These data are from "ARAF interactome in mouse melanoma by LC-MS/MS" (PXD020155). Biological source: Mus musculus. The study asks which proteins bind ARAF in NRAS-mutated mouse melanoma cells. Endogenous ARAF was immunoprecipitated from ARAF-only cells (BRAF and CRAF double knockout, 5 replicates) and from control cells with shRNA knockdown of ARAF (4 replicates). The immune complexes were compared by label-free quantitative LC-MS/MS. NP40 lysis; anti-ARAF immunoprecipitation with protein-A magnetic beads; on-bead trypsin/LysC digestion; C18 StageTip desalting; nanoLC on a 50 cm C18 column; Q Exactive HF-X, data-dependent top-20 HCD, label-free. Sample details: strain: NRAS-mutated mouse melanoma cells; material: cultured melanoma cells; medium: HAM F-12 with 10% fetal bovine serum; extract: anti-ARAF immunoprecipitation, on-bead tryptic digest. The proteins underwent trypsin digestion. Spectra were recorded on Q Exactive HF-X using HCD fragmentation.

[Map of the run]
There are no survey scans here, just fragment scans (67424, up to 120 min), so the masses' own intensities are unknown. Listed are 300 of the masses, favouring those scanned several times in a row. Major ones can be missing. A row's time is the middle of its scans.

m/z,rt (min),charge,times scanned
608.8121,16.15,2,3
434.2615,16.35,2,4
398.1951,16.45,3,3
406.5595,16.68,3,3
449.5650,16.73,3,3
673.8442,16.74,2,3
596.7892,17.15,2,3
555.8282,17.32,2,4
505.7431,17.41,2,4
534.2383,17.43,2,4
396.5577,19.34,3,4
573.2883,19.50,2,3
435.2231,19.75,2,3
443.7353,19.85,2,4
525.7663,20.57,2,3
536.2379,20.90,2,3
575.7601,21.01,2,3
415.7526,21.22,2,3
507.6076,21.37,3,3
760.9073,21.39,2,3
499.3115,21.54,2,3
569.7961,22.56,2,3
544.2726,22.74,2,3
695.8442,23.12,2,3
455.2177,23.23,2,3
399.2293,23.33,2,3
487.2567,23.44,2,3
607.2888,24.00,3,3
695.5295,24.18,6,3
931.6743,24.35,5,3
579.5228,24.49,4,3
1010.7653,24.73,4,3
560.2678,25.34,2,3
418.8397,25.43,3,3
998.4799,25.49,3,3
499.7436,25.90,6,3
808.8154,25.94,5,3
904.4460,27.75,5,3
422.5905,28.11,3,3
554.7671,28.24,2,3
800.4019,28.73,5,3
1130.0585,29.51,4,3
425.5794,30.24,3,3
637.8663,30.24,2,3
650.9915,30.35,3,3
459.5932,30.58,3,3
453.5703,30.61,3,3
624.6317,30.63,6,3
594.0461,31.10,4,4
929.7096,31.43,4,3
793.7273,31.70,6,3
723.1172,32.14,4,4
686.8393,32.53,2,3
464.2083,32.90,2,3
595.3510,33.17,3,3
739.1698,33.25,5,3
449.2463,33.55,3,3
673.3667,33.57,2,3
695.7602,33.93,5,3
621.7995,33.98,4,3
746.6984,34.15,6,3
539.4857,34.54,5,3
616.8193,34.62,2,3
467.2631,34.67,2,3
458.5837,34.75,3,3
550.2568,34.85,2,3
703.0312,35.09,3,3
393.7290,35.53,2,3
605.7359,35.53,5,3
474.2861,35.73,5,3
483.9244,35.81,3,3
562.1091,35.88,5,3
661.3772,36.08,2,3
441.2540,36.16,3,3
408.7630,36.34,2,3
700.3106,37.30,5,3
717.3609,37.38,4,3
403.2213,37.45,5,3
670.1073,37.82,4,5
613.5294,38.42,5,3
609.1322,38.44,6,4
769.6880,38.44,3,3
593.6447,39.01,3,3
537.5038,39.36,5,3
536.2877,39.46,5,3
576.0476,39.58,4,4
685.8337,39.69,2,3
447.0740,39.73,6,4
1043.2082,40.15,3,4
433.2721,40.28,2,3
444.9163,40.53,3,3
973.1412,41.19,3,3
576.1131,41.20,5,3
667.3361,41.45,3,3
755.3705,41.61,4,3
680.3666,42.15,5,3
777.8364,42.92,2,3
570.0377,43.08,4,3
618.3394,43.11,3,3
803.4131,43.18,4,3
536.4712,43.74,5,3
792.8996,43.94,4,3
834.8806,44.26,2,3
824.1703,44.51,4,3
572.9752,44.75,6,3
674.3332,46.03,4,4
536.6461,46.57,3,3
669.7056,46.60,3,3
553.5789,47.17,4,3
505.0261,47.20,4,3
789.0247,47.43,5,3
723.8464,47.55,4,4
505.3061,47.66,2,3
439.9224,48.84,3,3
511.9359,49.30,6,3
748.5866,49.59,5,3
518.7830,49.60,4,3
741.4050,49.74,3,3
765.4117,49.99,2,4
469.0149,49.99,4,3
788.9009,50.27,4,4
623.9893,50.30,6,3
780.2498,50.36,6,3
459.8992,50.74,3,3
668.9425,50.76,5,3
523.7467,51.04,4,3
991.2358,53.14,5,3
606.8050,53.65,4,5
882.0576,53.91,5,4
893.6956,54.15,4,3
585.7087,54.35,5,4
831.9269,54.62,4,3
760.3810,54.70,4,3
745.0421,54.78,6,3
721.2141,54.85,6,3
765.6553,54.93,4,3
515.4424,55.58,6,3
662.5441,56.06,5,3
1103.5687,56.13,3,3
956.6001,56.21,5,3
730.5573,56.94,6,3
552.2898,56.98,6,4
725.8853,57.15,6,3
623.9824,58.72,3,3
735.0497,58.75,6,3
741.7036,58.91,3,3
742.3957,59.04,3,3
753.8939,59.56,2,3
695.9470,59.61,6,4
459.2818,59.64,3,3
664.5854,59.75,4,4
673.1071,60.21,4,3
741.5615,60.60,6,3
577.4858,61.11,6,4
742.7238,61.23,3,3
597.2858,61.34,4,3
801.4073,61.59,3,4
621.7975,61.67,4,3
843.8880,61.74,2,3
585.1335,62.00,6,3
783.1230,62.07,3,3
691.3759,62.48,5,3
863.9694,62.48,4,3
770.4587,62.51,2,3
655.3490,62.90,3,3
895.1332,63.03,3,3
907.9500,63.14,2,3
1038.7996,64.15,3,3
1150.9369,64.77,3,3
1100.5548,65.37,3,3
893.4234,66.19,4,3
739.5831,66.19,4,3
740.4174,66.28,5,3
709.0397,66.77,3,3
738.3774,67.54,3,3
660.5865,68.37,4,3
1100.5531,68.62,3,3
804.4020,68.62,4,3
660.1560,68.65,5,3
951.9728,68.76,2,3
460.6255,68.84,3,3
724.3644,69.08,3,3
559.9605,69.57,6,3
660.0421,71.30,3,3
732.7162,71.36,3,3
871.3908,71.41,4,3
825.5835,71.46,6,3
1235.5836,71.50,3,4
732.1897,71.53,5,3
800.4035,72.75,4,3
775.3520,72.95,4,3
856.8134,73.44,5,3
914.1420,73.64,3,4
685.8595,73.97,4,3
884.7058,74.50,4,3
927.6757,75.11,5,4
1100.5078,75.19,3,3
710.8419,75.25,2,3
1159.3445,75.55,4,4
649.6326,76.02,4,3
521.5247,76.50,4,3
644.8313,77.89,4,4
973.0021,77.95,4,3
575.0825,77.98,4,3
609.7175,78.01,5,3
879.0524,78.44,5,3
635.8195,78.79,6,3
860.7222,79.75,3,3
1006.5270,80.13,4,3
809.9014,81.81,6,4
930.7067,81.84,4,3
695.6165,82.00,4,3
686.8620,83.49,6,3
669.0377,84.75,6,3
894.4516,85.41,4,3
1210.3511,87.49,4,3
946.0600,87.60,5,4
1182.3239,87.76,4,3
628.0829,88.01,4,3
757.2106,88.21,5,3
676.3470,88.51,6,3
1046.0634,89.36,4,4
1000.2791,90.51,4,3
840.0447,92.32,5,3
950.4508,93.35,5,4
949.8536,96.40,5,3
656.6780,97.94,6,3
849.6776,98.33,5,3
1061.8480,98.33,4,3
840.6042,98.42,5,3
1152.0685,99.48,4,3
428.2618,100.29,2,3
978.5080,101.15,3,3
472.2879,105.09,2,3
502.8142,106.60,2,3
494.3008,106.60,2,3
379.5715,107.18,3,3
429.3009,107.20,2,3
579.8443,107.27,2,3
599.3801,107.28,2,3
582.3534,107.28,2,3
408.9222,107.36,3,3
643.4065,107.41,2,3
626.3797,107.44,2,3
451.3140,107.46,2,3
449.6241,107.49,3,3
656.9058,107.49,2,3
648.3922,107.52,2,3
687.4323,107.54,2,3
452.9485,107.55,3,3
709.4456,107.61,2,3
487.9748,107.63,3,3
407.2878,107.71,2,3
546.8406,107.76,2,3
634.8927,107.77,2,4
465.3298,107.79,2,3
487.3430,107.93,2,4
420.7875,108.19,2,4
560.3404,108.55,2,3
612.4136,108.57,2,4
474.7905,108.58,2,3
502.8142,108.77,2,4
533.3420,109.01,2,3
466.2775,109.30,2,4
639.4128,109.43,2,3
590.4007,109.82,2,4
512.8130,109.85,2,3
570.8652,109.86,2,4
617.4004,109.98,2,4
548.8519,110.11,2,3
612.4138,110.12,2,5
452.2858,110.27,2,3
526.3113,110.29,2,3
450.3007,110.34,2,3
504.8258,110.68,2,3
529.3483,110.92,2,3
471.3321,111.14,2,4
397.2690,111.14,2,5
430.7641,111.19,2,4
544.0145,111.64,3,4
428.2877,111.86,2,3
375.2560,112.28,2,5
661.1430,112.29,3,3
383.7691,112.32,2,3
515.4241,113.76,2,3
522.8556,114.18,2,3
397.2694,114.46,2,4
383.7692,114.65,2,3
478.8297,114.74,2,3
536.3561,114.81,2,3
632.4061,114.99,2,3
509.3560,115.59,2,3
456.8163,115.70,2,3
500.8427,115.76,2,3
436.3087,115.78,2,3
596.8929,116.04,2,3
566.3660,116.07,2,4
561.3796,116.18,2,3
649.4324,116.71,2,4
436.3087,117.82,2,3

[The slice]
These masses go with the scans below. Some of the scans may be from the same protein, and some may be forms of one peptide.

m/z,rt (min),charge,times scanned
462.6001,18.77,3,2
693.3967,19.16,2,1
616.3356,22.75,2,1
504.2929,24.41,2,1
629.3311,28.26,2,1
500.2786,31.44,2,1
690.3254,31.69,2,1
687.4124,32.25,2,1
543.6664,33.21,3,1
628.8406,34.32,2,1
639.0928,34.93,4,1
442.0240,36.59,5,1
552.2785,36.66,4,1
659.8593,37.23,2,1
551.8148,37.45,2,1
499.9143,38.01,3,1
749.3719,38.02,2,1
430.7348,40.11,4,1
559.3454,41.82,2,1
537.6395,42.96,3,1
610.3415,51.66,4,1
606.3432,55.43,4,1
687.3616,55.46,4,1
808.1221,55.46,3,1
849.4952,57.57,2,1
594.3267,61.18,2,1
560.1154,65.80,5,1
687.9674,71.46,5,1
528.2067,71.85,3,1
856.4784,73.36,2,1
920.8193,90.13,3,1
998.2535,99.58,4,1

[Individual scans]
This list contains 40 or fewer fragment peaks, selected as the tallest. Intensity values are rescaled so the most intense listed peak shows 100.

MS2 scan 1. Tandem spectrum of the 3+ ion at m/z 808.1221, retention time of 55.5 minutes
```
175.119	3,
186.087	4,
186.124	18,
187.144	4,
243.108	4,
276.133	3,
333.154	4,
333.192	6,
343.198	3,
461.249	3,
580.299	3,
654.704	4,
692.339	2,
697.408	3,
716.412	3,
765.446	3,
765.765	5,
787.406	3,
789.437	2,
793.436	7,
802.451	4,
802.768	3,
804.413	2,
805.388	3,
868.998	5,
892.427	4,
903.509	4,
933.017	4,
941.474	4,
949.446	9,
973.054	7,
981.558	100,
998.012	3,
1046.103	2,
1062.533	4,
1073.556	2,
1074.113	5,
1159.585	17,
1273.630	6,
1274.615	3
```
Possible peptides:
* GAFGKPQGTVARVHIGQVIMSIR, probability 90%
Fragment assignments:
y1	175.119
y8	903.509
y16^2	868.998
y18^2	981.558
y20^2	1074.113
y20^3	716.412
b3	276.133
b4	333.154
b5	461.249
precursor-17^3	802.451
internal-QG	186.087
internal-GK	186.124
internal-FGK	333.192

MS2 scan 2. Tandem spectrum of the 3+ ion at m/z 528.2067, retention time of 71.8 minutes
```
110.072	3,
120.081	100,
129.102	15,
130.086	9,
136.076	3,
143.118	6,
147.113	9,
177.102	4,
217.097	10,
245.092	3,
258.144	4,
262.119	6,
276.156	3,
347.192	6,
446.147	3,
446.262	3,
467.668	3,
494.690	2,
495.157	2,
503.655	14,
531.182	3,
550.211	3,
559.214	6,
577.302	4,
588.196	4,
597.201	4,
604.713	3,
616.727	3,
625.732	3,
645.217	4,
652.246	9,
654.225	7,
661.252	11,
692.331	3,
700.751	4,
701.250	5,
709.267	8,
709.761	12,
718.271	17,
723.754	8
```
Possible peptides:
* FNADEFEDMVAEK and a calcium ion in place of two protons (+37.947 Da), position not fixed by the fragments, probability 90%
Fragment assignments:
y1	147.113
y2	276.156
y3	347.192
y4	446.262
y5	577.302
y6	692.331
y10^2	625.732
y11^2	661.252
y12^2	718.271
b2	262.119
y1-18	129.102
y1-17	130.086
y2-18	258.144
y9-18^2	559.214
y10-18^2	616.727
y11-18^2	652.246
y12-18^2	709.267
y12-17^2	709.761
b2-17	245.092
imm F	120.081

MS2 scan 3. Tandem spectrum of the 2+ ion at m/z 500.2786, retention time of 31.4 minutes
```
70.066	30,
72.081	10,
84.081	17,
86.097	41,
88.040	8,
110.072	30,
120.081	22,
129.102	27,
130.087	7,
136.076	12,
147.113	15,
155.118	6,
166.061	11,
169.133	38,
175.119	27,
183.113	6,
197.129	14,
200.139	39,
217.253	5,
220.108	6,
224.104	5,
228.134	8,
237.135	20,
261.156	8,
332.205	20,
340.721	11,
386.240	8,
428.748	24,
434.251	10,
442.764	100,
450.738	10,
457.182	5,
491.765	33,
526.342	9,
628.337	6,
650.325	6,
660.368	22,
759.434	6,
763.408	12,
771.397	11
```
Possible peptides:
* DGFHIRVR, probability 98%
Fragment assignments:
y1	175.119
y5^2	340.721
y7^2	442.764
b4	457.182
y4-17	526.342
y5-17^2	332.205
y7-17^2	434.251
a1	88.040
precursor-17^2	491.765
imm V	72.081
imm L/I	86.097
imm H	110.072
imm F	120.081

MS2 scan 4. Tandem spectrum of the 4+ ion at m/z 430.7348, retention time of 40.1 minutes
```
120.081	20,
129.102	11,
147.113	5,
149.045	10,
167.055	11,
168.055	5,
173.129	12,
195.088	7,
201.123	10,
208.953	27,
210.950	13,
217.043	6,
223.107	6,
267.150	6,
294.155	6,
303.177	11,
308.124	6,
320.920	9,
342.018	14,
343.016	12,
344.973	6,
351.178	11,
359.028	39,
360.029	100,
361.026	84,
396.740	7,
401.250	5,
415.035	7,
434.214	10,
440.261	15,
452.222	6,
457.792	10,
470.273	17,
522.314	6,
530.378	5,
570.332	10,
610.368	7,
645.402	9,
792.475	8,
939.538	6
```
Possible peptides:
* HGVGTESLFFDKVRK, probability 99%
Fragment assignments:
y1	147.113
y4	530.378
y5	645.402
y6	792.475
y6^2	396.740
y7	939.538
y7^2	470.273
y9^2	570.332
b2	195.088
b3	294.155
b4	351.178
b5	452.222
y1-18	129.102
b5-18	434.214
imm F	120.081

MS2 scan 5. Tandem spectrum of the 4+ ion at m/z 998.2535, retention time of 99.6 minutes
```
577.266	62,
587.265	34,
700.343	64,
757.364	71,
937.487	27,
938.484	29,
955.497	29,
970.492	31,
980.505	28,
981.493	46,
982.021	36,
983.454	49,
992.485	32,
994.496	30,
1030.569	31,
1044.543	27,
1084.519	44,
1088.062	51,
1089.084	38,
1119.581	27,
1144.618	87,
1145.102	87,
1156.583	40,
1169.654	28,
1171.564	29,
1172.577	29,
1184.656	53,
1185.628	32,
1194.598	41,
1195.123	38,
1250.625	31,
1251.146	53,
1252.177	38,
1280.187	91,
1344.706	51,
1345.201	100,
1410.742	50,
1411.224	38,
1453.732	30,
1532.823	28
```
Possible peptides:
* M[+15.9949]RGPELGPETSMEGDVLDTLEALGYKGPLLEEQALSK, probability 90%
Fragment assignments:
y9	1030.569
y11	1184.656
y14	1532.823
y20^2	1088.062
y21^2	1144.618
y24^2	1280.187
y25^2	1344.706
y27^2	1453.732
b5	587.265
b6	700.343
b7	757.364
b9	983.454
b10	1084.519
b11	1171.564
y22-17^2	1185.628
b11-18^2	577.266
b11 iso1	1172.577
y25^2 iso1	1345.201

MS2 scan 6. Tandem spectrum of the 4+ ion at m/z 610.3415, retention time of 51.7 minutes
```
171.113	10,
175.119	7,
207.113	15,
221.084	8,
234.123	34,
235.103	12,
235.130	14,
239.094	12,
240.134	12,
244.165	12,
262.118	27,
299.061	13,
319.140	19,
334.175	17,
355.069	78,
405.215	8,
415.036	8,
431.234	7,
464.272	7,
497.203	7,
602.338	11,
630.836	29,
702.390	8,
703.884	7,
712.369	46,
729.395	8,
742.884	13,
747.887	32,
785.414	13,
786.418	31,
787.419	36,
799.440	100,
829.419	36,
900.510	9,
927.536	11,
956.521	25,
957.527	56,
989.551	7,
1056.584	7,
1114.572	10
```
Possible peptides:
* GAFGKPQGTVARVHIGQVIM[+15.9949]SIR, probability 60%
* something else, probability 40%
Fragment assignments:
y1	175.119
y18^2	989.551
b14^2	703.884

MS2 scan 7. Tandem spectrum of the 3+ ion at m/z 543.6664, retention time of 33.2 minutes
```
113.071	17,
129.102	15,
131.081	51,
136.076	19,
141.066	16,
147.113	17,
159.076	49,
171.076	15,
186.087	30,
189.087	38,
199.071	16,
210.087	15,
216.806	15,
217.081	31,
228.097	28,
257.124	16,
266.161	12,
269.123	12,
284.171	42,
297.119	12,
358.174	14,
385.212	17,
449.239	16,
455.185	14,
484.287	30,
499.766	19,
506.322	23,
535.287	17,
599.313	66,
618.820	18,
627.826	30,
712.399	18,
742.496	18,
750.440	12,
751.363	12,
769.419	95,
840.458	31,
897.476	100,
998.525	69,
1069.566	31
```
Possible peptides:
* VRLHPFHVIRINK, probability 90%
Fragment assignments:
y1	147.113
y2^2	131.081
y6	742.496
b4	506.322
b6	750.440
y1-18	129.102

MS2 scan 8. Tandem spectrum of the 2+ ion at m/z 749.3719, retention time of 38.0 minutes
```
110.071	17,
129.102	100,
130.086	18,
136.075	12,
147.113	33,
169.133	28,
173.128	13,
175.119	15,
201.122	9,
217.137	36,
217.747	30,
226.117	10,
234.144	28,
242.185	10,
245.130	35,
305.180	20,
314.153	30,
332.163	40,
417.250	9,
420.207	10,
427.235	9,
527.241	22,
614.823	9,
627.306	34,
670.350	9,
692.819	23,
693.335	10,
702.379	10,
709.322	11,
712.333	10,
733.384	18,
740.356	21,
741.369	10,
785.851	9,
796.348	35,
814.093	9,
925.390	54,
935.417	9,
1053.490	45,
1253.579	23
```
Possible peptides:
* LMSLKESSMADASK, probability 99%
Fragment assignments:
y1	147.113
y2	234.144
y3	305.180
y4	420.207
y7	709.322
y8	796.348
y9	925.390
y10	1053.490
y10^2	527.241
y12^2	627.306
y13^2	692.819
b2	245.130
b3	332.163
b6	702.379
y1-18	129.102
y1-17	130.086
b3-18	314.153
b4-18	427.235
a2	217.137
precursor-18^2	740.356
internal-SL-28	173.128
internal-SL	201.122
internal-LK	242.185

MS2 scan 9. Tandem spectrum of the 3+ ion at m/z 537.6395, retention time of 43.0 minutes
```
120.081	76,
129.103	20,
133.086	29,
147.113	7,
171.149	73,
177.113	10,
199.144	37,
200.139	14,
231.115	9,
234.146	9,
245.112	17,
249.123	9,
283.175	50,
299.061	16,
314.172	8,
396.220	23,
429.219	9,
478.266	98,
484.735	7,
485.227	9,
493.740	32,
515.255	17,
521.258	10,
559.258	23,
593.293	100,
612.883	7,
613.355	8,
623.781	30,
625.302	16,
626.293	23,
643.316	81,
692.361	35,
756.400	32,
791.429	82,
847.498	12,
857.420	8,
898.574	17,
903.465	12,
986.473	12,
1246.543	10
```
Possible peptides: no confident match
Several fragments fit a peptide of similar m/z: RKPMSQEEMEFIQRGGPE, 4+, precursor 538.01. Ions: y2 245.112, y5 515.255, y6 643.316, y7 756.400, y8 903.465, b8 986.473

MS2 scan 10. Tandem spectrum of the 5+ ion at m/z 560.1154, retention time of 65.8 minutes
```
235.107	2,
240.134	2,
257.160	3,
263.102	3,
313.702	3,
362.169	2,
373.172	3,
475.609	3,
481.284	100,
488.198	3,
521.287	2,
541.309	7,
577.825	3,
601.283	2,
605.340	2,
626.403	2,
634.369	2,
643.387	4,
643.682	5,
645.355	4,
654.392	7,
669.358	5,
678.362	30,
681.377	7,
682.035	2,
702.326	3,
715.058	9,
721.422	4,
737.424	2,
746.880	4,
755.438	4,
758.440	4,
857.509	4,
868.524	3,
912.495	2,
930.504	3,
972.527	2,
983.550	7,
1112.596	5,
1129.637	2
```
Possible peptides: no peptide assigned

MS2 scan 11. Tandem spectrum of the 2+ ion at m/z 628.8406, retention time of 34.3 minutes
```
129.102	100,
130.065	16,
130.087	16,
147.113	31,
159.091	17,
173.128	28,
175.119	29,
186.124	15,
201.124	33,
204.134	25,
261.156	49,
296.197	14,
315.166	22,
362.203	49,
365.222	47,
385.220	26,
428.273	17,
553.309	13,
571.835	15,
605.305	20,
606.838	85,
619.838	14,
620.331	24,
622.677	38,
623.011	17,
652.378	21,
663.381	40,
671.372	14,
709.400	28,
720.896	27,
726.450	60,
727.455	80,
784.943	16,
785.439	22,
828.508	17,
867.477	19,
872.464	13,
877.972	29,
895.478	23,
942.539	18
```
Possible peptides:
* RVEPAVGWTGGK, probability 99%
Fragment assignments:
y1	147.113
y2	204.134
y3	261.156
y4	362.203
y6	605.305
y9	872.464
b3	385.220
b5	553.309
b6	652.378
b7	709.400
b8	895.478
y1-18	129.102
y1-17	130.087
y2-18	186.124
precursor-18^2	619.838
precursor-17^2	620.331
imm W	159.091

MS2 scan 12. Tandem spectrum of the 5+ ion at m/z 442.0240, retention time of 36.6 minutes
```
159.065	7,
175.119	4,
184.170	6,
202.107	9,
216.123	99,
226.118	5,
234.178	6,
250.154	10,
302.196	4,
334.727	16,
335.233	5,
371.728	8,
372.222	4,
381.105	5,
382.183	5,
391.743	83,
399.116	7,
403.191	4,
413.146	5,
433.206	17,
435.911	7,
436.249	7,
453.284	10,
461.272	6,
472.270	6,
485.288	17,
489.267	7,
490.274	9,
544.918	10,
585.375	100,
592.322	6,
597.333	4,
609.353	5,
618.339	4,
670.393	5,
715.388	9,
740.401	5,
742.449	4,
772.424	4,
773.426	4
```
Possible peptides:
* HRNPQGDWSRPWDLDKAK, probability 60%
* something else, probability 40%
Fragment assignments:
y4	461.272
b7^2	403.191
b13^3	544.918

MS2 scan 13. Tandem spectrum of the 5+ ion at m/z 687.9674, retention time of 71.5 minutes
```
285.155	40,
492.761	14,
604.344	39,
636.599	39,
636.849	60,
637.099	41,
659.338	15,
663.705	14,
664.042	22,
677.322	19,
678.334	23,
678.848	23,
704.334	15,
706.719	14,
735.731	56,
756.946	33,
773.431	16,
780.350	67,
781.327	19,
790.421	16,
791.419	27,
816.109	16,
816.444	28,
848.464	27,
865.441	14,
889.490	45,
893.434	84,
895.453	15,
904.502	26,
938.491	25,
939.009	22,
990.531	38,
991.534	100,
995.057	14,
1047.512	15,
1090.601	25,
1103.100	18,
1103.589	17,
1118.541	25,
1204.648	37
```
Possible peptides:
* AVEHLDDLPGALSELSDLHAHKLRVDPVNFK, probability 90%
Fragment assignments:
y5	604.344
y17^2	995.057
y17^3	663.705
y18^3	706.719
y19^2	1103.100
y19^3	735.731
y20^3	773.431
y22^3	816.109
y23^3	848.464
b7	780.350
b8	893.434
b10	1047.512
b11	1118.541
a8	865.441
y17^3 iso1	664.042
y22^3 iso1	816.444

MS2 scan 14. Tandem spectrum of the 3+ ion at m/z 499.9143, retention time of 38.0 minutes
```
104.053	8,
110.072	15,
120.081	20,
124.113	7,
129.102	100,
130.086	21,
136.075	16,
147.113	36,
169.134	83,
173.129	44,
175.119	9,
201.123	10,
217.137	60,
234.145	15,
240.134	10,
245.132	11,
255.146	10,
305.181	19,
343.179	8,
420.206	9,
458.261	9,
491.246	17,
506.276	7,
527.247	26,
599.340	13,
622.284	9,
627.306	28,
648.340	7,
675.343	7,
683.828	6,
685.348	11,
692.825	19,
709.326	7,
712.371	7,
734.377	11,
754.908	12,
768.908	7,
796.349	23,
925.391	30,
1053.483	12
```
The same neutral mass as scan 8, at another charge and at about the same time. Shared peaks include scan 8's y4, y7, y8, y9, y10, y10^2, y12^2 and y13^2.
Possible peptides:
* LMSLKESSMADASK, probability 99%
Fragment assignments:
y1	147.113
y2	234.145
y3	305.181
y4	420.206
y5	491.246
y6	622.284
y7	709.326
y8	796.349
y9	925.391
y10	1053.483
y10^2	527.247
y12^2	627.306
y13^2	692.825
b2	245.132
y1-18	129.102
y1-17	130.086
y13-18^2	683.828
b6-17	685.348
b6-17^2	343.179
a2	217.137
internal-SL-28	173.129
internal-SL	201.123
internal-SLKE	458.261
imm M	104.053

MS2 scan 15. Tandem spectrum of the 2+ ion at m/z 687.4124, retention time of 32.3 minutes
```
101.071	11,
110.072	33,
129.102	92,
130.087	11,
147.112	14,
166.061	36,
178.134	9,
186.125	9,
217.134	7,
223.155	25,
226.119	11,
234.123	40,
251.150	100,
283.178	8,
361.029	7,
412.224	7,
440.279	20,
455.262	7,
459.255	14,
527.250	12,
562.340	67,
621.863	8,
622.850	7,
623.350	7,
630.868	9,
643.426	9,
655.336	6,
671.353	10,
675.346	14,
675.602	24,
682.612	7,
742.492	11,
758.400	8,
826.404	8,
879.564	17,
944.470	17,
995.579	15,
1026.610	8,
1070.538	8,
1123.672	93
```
Against scan 7, this peptide measures about 255.17 Da lighter. Shared peaks include that scan's y1 and y6. Moved by the same mass: that scan's b4 to 251.150 (b2 here).
Possible peptides:
* LHPFHVIRINK, probability 99%
Fragment assignments:
y1	147.112
y5	643.426
y6	742.492
y7^2	440.279
y8	1026.610
y9	1123.672
y9^2	562.340
y10^2	630.868
b2	251.150
y1-18	129.102
y1-17	130.087
a2	223.155
imm H	110.072

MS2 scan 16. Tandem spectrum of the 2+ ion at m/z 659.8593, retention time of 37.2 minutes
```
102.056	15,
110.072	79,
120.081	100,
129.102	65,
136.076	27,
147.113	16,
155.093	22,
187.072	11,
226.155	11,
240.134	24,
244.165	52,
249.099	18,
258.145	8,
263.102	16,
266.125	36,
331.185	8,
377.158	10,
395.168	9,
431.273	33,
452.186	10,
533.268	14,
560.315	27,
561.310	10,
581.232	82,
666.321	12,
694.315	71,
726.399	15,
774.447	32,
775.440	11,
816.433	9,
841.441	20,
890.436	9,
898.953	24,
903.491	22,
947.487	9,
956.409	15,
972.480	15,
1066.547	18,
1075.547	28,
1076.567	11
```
Possible peptides:
* TDNIARIYQPK, probability 90%
Fragment assignments:
y1	147.113
y2	244.165
b8	947.487
b9	1075.547
y1-18	129.102
y2-18	226.155
imm Y	136.076

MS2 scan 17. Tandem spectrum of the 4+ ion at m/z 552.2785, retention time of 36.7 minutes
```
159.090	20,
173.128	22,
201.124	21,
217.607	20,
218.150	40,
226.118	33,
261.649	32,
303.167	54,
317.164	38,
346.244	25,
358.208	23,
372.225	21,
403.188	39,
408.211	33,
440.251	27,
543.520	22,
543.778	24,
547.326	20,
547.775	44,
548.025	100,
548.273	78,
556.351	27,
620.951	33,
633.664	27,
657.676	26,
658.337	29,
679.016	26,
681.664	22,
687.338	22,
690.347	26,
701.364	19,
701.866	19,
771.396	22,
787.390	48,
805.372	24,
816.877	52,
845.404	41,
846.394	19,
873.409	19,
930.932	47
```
Possible peptides:
* HRNPQGDWSRPWDLDKAK, probability 99%
Fragment assignments:
y2	218.150
y3	346.244
y11^2	701.364
y13^2	787.390
b3	408.211
b5^2	317.164
b6	690.347
b7	805.372
b7^2	403.188
b13^2	816.877
b14^2	873.409
b15^2	930.932
b15^3	620.951
b17^3	687.338
y2-17	201.124
y5-18	556.351
precursor-18^4	547.775
precursor-17^4	548.025
internal-PQ	226.118
imm W	159.090
precursor-17^4 iso1	548.273
y11^2 iso1	701.866

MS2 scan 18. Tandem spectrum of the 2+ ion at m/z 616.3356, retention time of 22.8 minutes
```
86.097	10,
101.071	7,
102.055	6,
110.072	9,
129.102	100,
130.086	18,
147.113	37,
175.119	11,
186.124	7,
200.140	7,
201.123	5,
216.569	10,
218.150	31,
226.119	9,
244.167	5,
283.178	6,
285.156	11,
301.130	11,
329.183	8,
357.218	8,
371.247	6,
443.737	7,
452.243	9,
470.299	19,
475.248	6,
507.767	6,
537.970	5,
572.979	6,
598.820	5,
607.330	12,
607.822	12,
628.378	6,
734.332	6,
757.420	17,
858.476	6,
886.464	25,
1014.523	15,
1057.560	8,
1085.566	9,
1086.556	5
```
Possible peptides:
* LSRLSAEEQAK, probability 99%
Fragment assignments:
y1	147.113
y2	218.150
y4	475.248
b2	201.123
b6	628.378
b7	757.420
b8	886.464
b8^2	443.737
b9	1014.523
b9^2	507.767
b10	1085.566
y1-18	129.102
y1-17	130.086
y2-18	200.140
y3-17	329.183
a10	1057.560
precursor-18^2	607.330
precursor-17^2	607.822
imm L/I	86.097
imm Q	101.071
imm E	102.055

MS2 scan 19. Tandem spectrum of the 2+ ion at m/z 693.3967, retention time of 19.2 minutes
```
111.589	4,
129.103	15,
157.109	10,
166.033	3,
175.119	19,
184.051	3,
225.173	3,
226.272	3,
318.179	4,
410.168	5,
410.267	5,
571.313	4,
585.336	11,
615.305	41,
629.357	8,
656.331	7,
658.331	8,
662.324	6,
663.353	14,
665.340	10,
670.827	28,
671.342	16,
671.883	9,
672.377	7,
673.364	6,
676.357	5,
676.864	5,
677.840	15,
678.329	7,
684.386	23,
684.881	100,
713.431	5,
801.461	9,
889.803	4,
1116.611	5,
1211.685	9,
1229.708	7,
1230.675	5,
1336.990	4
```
Possible peptides:
* RIVSEKPTTQAR, probability 90%
Fragment assignments:
y1	175.119
y6	673.364
y7	801.461
y10	1116.611
y11	1229.708
b5	585.336
b6	713.431
b11	1211.685
y1-18	157.109
y6-17	656.331
precursor-18^2	684.386
precursor-17^2	684.881

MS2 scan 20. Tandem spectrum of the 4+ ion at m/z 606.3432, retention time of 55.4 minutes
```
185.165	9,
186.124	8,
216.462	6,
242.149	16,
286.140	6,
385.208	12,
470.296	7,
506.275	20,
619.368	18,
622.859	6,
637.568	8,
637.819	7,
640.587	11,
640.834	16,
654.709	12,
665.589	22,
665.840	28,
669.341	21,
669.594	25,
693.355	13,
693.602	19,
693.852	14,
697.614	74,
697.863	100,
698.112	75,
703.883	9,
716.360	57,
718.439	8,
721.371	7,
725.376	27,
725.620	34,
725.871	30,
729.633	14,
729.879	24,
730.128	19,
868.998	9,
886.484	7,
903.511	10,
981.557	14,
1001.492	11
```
The same neutral mass as scan 1, in a different charge state and at about the same time. The peaks in common include scan 1's y8, y16^2 and y18^2.
Possible peptides:
* GAFGKPQGTVARVHIGQVIMSIR, probability 90%
Fragment assignments:
y4	506.275
y5	619.368
y6	718.439
y8	903.511
y16^2	868.998
y18^2	981.557
y18^3	654.709
b14^2	703.883
y8-17	886.484
b7-17	669.341
b8-18	725.376

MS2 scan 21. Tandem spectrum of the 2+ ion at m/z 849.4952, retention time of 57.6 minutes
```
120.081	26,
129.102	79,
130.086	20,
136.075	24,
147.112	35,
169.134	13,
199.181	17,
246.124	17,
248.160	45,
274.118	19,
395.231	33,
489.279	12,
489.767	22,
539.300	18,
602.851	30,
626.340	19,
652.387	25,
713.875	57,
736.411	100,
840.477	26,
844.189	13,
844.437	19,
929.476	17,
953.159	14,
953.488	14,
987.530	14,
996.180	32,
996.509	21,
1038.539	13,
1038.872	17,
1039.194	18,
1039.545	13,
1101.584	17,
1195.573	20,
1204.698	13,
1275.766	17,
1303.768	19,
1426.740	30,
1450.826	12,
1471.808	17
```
Possible peptides:
* LLPHIRGNVGFVFTK, probability 90%
Fragment assignments:
y1	147.112
y2	248.160
y3	395.231
y13	1471.808
y13^2	736.411
b11	1204.698
b11^2	602.851
b12	1303.768
b12^2	652.387
b13	1450.826
y1-18	129.102
y1-17	130.086
a2	199.181
a12	1275.766
precursor-18^2	840.477
imm F	120.081

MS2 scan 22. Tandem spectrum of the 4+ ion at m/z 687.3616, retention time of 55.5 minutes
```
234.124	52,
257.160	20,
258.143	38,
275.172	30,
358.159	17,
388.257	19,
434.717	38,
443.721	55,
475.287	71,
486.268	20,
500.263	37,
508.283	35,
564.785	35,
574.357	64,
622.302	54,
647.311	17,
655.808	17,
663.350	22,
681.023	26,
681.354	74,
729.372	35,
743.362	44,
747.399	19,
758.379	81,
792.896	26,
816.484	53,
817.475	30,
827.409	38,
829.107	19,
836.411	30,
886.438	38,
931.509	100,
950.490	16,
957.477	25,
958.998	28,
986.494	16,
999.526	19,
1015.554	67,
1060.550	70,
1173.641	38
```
Possible peptides:
* NFPVGQRVLVDSSFGQPTTQGEVRK, probability 60%
* something else, probability 40%
Fragment assignments:
y9	1015.554
y9^2	508.283
y23^3	829.107
y4-18^2	257.160
a2	234.124
Likely co-fragmented peptide: AAEDRSKQLEDELVSLQK, 3+, precursor 687.03. Ions: y2 275.172, y3 388.257, y4 475.287, y5 574.357, b7 758.379, y7 816.484, b8 886.438, y8 931.509, b9 999.526, y9 1060.550, y10 1173.641

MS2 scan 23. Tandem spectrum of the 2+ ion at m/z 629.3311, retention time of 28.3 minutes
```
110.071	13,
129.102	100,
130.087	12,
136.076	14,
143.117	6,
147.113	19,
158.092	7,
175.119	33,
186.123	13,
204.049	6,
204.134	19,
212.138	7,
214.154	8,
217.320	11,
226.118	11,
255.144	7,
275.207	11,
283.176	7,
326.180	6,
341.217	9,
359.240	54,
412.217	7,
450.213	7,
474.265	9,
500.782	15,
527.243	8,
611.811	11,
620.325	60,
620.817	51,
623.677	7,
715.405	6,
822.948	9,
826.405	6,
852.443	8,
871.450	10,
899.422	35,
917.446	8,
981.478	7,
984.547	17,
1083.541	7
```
Possible peptides:
* QEREQIDLAR, probability 99%
Fragment assignments:
y1	175.119
y3	359.240
y4	474.265
y6	715.405
y8^2	500.782
b7	899.422
b7^2	450.213
b9	1083.541
y1-17	158.092
precursor-18^2	620.325
precursor-17^2	620.817

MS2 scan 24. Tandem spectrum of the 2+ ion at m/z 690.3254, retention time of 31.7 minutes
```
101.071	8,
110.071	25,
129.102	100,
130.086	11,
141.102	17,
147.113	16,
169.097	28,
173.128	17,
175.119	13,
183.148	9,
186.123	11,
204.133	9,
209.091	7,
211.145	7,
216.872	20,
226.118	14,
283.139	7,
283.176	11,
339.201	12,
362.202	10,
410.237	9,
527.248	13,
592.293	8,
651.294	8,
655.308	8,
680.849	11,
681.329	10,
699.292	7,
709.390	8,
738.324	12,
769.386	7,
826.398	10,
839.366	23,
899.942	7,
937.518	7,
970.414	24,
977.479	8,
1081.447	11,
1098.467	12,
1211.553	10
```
Possible peptides:
* APLQMTSSSDSAGK, probability 99%
Fragment assignments:
y1	147.113
y2	204.133
y4	362.202
y7	651.294
y8	738.324
y9	839.366
y10	970.414
y11	1098.467
y12	1211.553
b2	169.097
b4	410.237
y1-18	129.102
y1-17	130.086
y2-18	186.123
y11-17	1081.447
a2	141.102
precursor-18^2	681.329
internal-PLQ	339.201
imm Q	101.071

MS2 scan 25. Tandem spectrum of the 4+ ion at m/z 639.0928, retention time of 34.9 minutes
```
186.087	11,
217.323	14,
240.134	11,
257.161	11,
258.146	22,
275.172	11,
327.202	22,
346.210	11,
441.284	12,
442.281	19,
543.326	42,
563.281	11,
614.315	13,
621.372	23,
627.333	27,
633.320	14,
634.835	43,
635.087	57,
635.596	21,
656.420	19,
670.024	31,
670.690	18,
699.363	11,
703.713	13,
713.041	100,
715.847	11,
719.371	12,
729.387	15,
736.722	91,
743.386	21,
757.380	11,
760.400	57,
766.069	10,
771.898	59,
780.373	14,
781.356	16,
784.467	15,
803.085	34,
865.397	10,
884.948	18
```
Possible peptides:
* ARAGPPGAHRSPATSAGPEQLTGLPR as its M+1 isotope, probability 90%
Fragment assignments:
y4	442.281
y5	543.326
y6	656.420
y7	784.467
y14^2	699.363
b16^2	743.386
b17^2	771.898
b19^2	884.948
b21^3	670.690

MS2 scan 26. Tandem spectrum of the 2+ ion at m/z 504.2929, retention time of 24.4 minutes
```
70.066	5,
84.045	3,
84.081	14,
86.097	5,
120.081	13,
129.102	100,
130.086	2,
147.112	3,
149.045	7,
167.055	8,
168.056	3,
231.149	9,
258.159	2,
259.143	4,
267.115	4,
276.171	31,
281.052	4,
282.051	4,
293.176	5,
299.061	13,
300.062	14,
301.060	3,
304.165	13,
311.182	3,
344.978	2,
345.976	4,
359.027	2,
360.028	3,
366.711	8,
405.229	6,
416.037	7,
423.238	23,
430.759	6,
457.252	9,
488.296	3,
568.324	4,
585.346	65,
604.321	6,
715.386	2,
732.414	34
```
Possible peptides:
* FKFPGRQK, probability 99%
Fragment assignments:
y1	147.112
y4	488.296
y5	585.346
y5^2	293.176
y6	732.414
y6^2	366.711
y7^2	430.759
b2	276.171
b3	423.238
y1-18	129.102
y1-17	130.086
y5-17	568.324
y6-17	715.386
b2-18	258.159
b2-17	259.143
b3-18	405.229
internal-PGR	311.182
imm P	70.066
imm Q-17	84.045
imm K-17	84.081
imm F	120.081

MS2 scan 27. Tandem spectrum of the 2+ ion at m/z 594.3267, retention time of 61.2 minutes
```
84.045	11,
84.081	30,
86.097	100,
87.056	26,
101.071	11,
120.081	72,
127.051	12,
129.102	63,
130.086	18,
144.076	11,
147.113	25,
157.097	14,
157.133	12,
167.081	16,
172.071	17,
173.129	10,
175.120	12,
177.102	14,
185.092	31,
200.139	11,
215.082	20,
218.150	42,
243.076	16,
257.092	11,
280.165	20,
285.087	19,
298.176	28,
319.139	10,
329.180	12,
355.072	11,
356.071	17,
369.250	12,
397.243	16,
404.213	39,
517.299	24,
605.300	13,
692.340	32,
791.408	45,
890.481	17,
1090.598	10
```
Possible peptides:
* PSLVVSGIMER, probability 99%
Fragment assignments:
y1	175.120
y5	605.300
y6	692.340
y7	791.408
y8	890.481
y10	1090.598
b2	185.092
b3	298.176
b4	397.243
b2-18	167.081
b3-18	280.165
a2	157.097
a4	369.250
imm E-18	84.045
imm L/I	86.097

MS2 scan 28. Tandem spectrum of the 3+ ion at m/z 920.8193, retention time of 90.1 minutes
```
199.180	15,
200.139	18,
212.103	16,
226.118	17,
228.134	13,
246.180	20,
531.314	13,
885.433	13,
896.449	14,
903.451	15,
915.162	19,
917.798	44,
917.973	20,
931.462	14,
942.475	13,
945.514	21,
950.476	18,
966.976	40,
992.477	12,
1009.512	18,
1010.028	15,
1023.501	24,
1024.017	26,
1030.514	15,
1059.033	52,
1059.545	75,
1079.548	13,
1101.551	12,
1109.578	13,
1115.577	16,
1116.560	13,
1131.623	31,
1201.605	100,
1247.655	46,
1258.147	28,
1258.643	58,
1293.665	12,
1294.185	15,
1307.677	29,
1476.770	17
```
Possible peptides:
* AGADEERAETARLSSFIGAIAIGDLVK, probability 90%
Fragment assignments:
y2	246.180
y5	531.314
b18^2	931.462
b19^2	966.976
b20^2	1023.501
b21^2	1059.033
b22^2	1115.577
b24^2	1201.605
b25^2	1258.147
b26^2	1307.677
precursor-17^3	915.162
b25^2 iso1	1258.643

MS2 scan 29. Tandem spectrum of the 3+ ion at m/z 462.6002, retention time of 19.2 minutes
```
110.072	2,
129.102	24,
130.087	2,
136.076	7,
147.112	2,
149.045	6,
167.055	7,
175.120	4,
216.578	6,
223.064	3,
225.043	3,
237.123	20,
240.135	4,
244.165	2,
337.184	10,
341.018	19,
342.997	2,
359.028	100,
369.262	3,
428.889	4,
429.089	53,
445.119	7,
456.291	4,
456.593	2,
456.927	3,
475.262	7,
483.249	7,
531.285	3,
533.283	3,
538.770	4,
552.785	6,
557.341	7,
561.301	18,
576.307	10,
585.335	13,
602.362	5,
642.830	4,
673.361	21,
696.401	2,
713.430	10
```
The same neutral mass as scan 19, at another charge and at about the same time. Shared peaks include scan 19's b5, b6, y1 and y6.
Possible peptides:
* RIVSEKPTTQAR, probability 99%
Fragment assignments:
y1	175.120
y4	475.262
y5	576.307
y6	673.361
y6^2	337.184
b3	369.262
b4	456.291
b5	585.335
b6	713.430
b6-17	696.401
a5	557.341
precursor-18^3	456.593
precursor-17^3	456.927

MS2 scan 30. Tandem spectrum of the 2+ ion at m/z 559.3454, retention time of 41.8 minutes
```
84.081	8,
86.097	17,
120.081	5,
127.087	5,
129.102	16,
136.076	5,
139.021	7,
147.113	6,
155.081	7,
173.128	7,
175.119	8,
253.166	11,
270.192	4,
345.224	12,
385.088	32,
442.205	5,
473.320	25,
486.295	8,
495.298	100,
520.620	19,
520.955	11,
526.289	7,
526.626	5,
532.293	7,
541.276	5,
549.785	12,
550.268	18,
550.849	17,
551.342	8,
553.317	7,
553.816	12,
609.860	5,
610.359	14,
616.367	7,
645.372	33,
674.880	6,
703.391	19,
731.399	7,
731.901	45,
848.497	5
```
Possible peptides:
* IRIFDLGRK, probability 90%
Fragment assignments:
y1	147.113
y4	473.320
y7	848.497
b2	270.192
b5	645.372
b8^2	486.295
y1-18	129.102
b2-17	253.166
imm K-17	84.081
imm L/I	86.097
imm F	120.081

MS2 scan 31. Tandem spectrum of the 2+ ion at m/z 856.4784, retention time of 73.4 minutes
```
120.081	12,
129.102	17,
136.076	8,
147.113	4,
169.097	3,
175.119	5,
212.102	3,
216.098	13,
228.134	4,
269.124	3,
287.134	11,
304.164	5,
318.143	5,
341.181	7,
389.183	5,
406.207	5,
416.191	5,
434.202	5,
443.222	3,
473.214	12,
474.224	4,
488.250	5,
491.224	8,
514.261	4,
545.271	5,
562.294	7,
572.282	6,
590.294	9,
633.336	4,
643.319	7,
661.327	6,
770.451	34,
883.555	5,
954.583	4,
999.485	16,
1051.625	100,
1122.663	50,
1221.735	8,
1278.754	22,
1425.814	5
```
Possible peptides:
* SGAAFGVAPALPGQVTIR, probability 99%
Fragment assignments:
y1	175.119
y7	770.451
y9	954.583
y10	1051.625
y11	1122.663
y12	1221.735
y13	1278.754
y14	1425.814
b3	216.098
b4	287.134
b5	434.202
b6	491.224
b7	590.294
b8	661.327
b4-18	269.124
b5-18	416.191
b6-18	473.214
b7-18	572.282
b8-18	643.319
a5	406.207
a7	562.294
a8	633.336
internal-AP	169.097
internal-QV	228.134
internal-FGV	304.164
imm F	120.081

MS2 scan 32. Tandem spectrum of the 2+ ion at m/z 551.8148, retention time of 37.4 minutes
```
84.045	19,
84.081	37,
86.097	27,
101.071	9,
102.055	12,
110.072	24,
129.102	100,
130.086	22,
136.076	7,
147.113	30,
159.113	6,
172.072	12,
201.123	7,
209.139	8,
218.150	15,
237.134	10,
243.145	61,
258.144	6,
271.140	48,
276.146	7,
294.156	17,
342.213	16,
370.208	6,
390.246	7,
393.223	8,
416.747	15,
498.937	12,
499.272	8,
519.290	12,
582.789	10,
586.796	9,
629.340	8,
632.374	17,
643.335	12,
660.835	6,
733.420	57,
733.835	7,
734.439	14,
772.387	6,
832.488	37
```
Possible peptides:
* KQDVLRSEK, probability 70%
* something else, probability 30%
Fragment assignments:
y1	147.113
y4	519.290
y5	632.374
y1-18	129.102
y1-17	130.086
y2-18	258.144
imm E-18	84.045
imm K-17	84.081
imm L/I	86.097
imm Q	101.071
imm E	102.055

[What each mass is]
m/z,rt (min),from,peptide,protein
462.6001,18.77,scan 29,RIVSEKPTTQAR,Ccdc9b
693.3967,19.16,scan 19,RIVSEKPTTQAR,Ccdc9b
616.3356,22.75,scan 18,LSRLSAEEQAK,Sin3a
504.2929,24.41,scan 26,FKFPGRQK,Rpl10 (or a close relative)
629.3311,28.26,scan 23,QEREQIDLAR,Ccdc9b
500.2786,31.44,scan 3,DGFHIRVR,Rpl10 (or a close relative)
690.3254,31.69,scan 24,APLQMTSSSDSAGK,Ccdc9b
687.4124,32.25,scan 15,LHPFHVIRINK,Rpl10 (or a close relative)
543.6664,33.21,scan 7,VRLHPFHVIRINK,Rpl10 (or a close relative)
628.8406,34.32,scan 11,RVEPAVGWTGGK,Cpsf1
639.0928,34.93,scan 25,ARAGPPGAHRSPATSAGPEQLTGLPR as its M+1 isotope,Mex3a
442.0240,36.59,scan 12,HRNPQGDWSRPWDLDKAK (uncertain),"Ccdc9b, if the peptide is right"
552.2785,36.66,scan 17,HRNPQGDWSRPWDLDKAK,Ccdc9b
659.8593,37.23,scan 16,TDNIARIYQPK,Fam98b
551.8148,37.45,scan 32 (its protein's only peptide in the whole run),KQDVLRSEK (uncertain),"Ppp1r12b, if the peptide is right (rests on one peptide)"
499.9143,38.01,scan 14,LMSLKESSMADASK,Sin3a
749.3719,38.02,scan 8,LMSLKESSMADASK,Sin3a
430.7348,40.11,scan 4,HGVGTESLFFDKVRK,Sin3a
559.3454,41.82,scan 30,IRIFDLGRK,Rpl10 (or a close relative)
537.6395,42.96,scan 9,unknown,-
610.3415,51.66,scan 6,GAFGKPQGTVARVHIGQVIM[+15.9949]SIR (uncertain),"Rpl10 (or a close relative), if the peptide is right"
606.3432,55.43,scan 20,GAFGKPQGTVARVHIGQVIMSIR,Rpl10 (or a close relative)
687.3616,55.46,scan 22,NFPVGQRVLVDSSFGQPTTQGEVRK (uncertain),"Cpsf1, if the peptide is right"
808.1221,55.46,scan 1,GAFGKPQGTVARVHIGQVIMSIR,Rpl10 (or a close relative)
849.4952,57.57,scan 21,LLPHIRGNVGFVFTK,Rplp0
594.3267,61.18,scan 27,PSLVVSGIMER,Mex3a
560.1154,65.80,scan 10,unknown,-
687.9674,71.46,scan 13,AVEHLDDLPGALSELSDLHAHKLRVDPVNFK,"HBA of Bos taurus (or a close relative), a contaminant"
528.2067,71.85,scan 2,"FNADEFEDMVAEK, carrying a calcium ion in place of two protons (+37.947 Da) at an undetermined site",Rpl10
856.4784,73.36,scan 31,SGAAFGVAPALPGQVTIR,Mex3a
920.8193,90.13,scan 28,AGADEERAETARLSSFIGAIAIGDLVK,Cct2
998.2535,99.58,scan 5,M[+15.9949]RGPELGPETSMEGDVLDTLEALGYKGPLLEEQALSK,Fam98b

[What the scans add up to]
- Scans 1, 2, 3, 7, 15, 20, 26 and 30: 7 peptides of Large ribosomal subunit protein uL16 (Rpl10, Q6ZWV3). These scans cover residues 31-39, 83-101, 117-139, 157-164 and 176-188 of its 214 residues. 6 of the peptides could also come from a close relative. Scan 6 may belong here too.
- Scans 4, 8, 14 and 18: 3 peptides of Paired amphipathic helix protein Sin3a (Sin3a, Q60520). These scans cover residues 445-473 and 641-651 of its 1274 residues.
- Scans 5 and 16: 2 peptides of Protein FAM98B (Fam98b, Q80VD1). These scans cover residues 1-37 and 246-256 of its 429 residues.
- Scans 17, 19, 23, 24 and 29: 4 peptides of Coiled-coil domain-containing protein 9B (Ccdc9b, A3KGF9). These scans cover residues 178-189, 205-218, 253-262 and 266-283 of its 545 residues. Scan 12 may belong here too.
- Scans 25, 27 and 31: 3 peptides of Mex3 RNA binding family member A (Mex3a, G3UYU0). These scans cover residues 2-12, 210-227 and 417-442 of its 520 residues.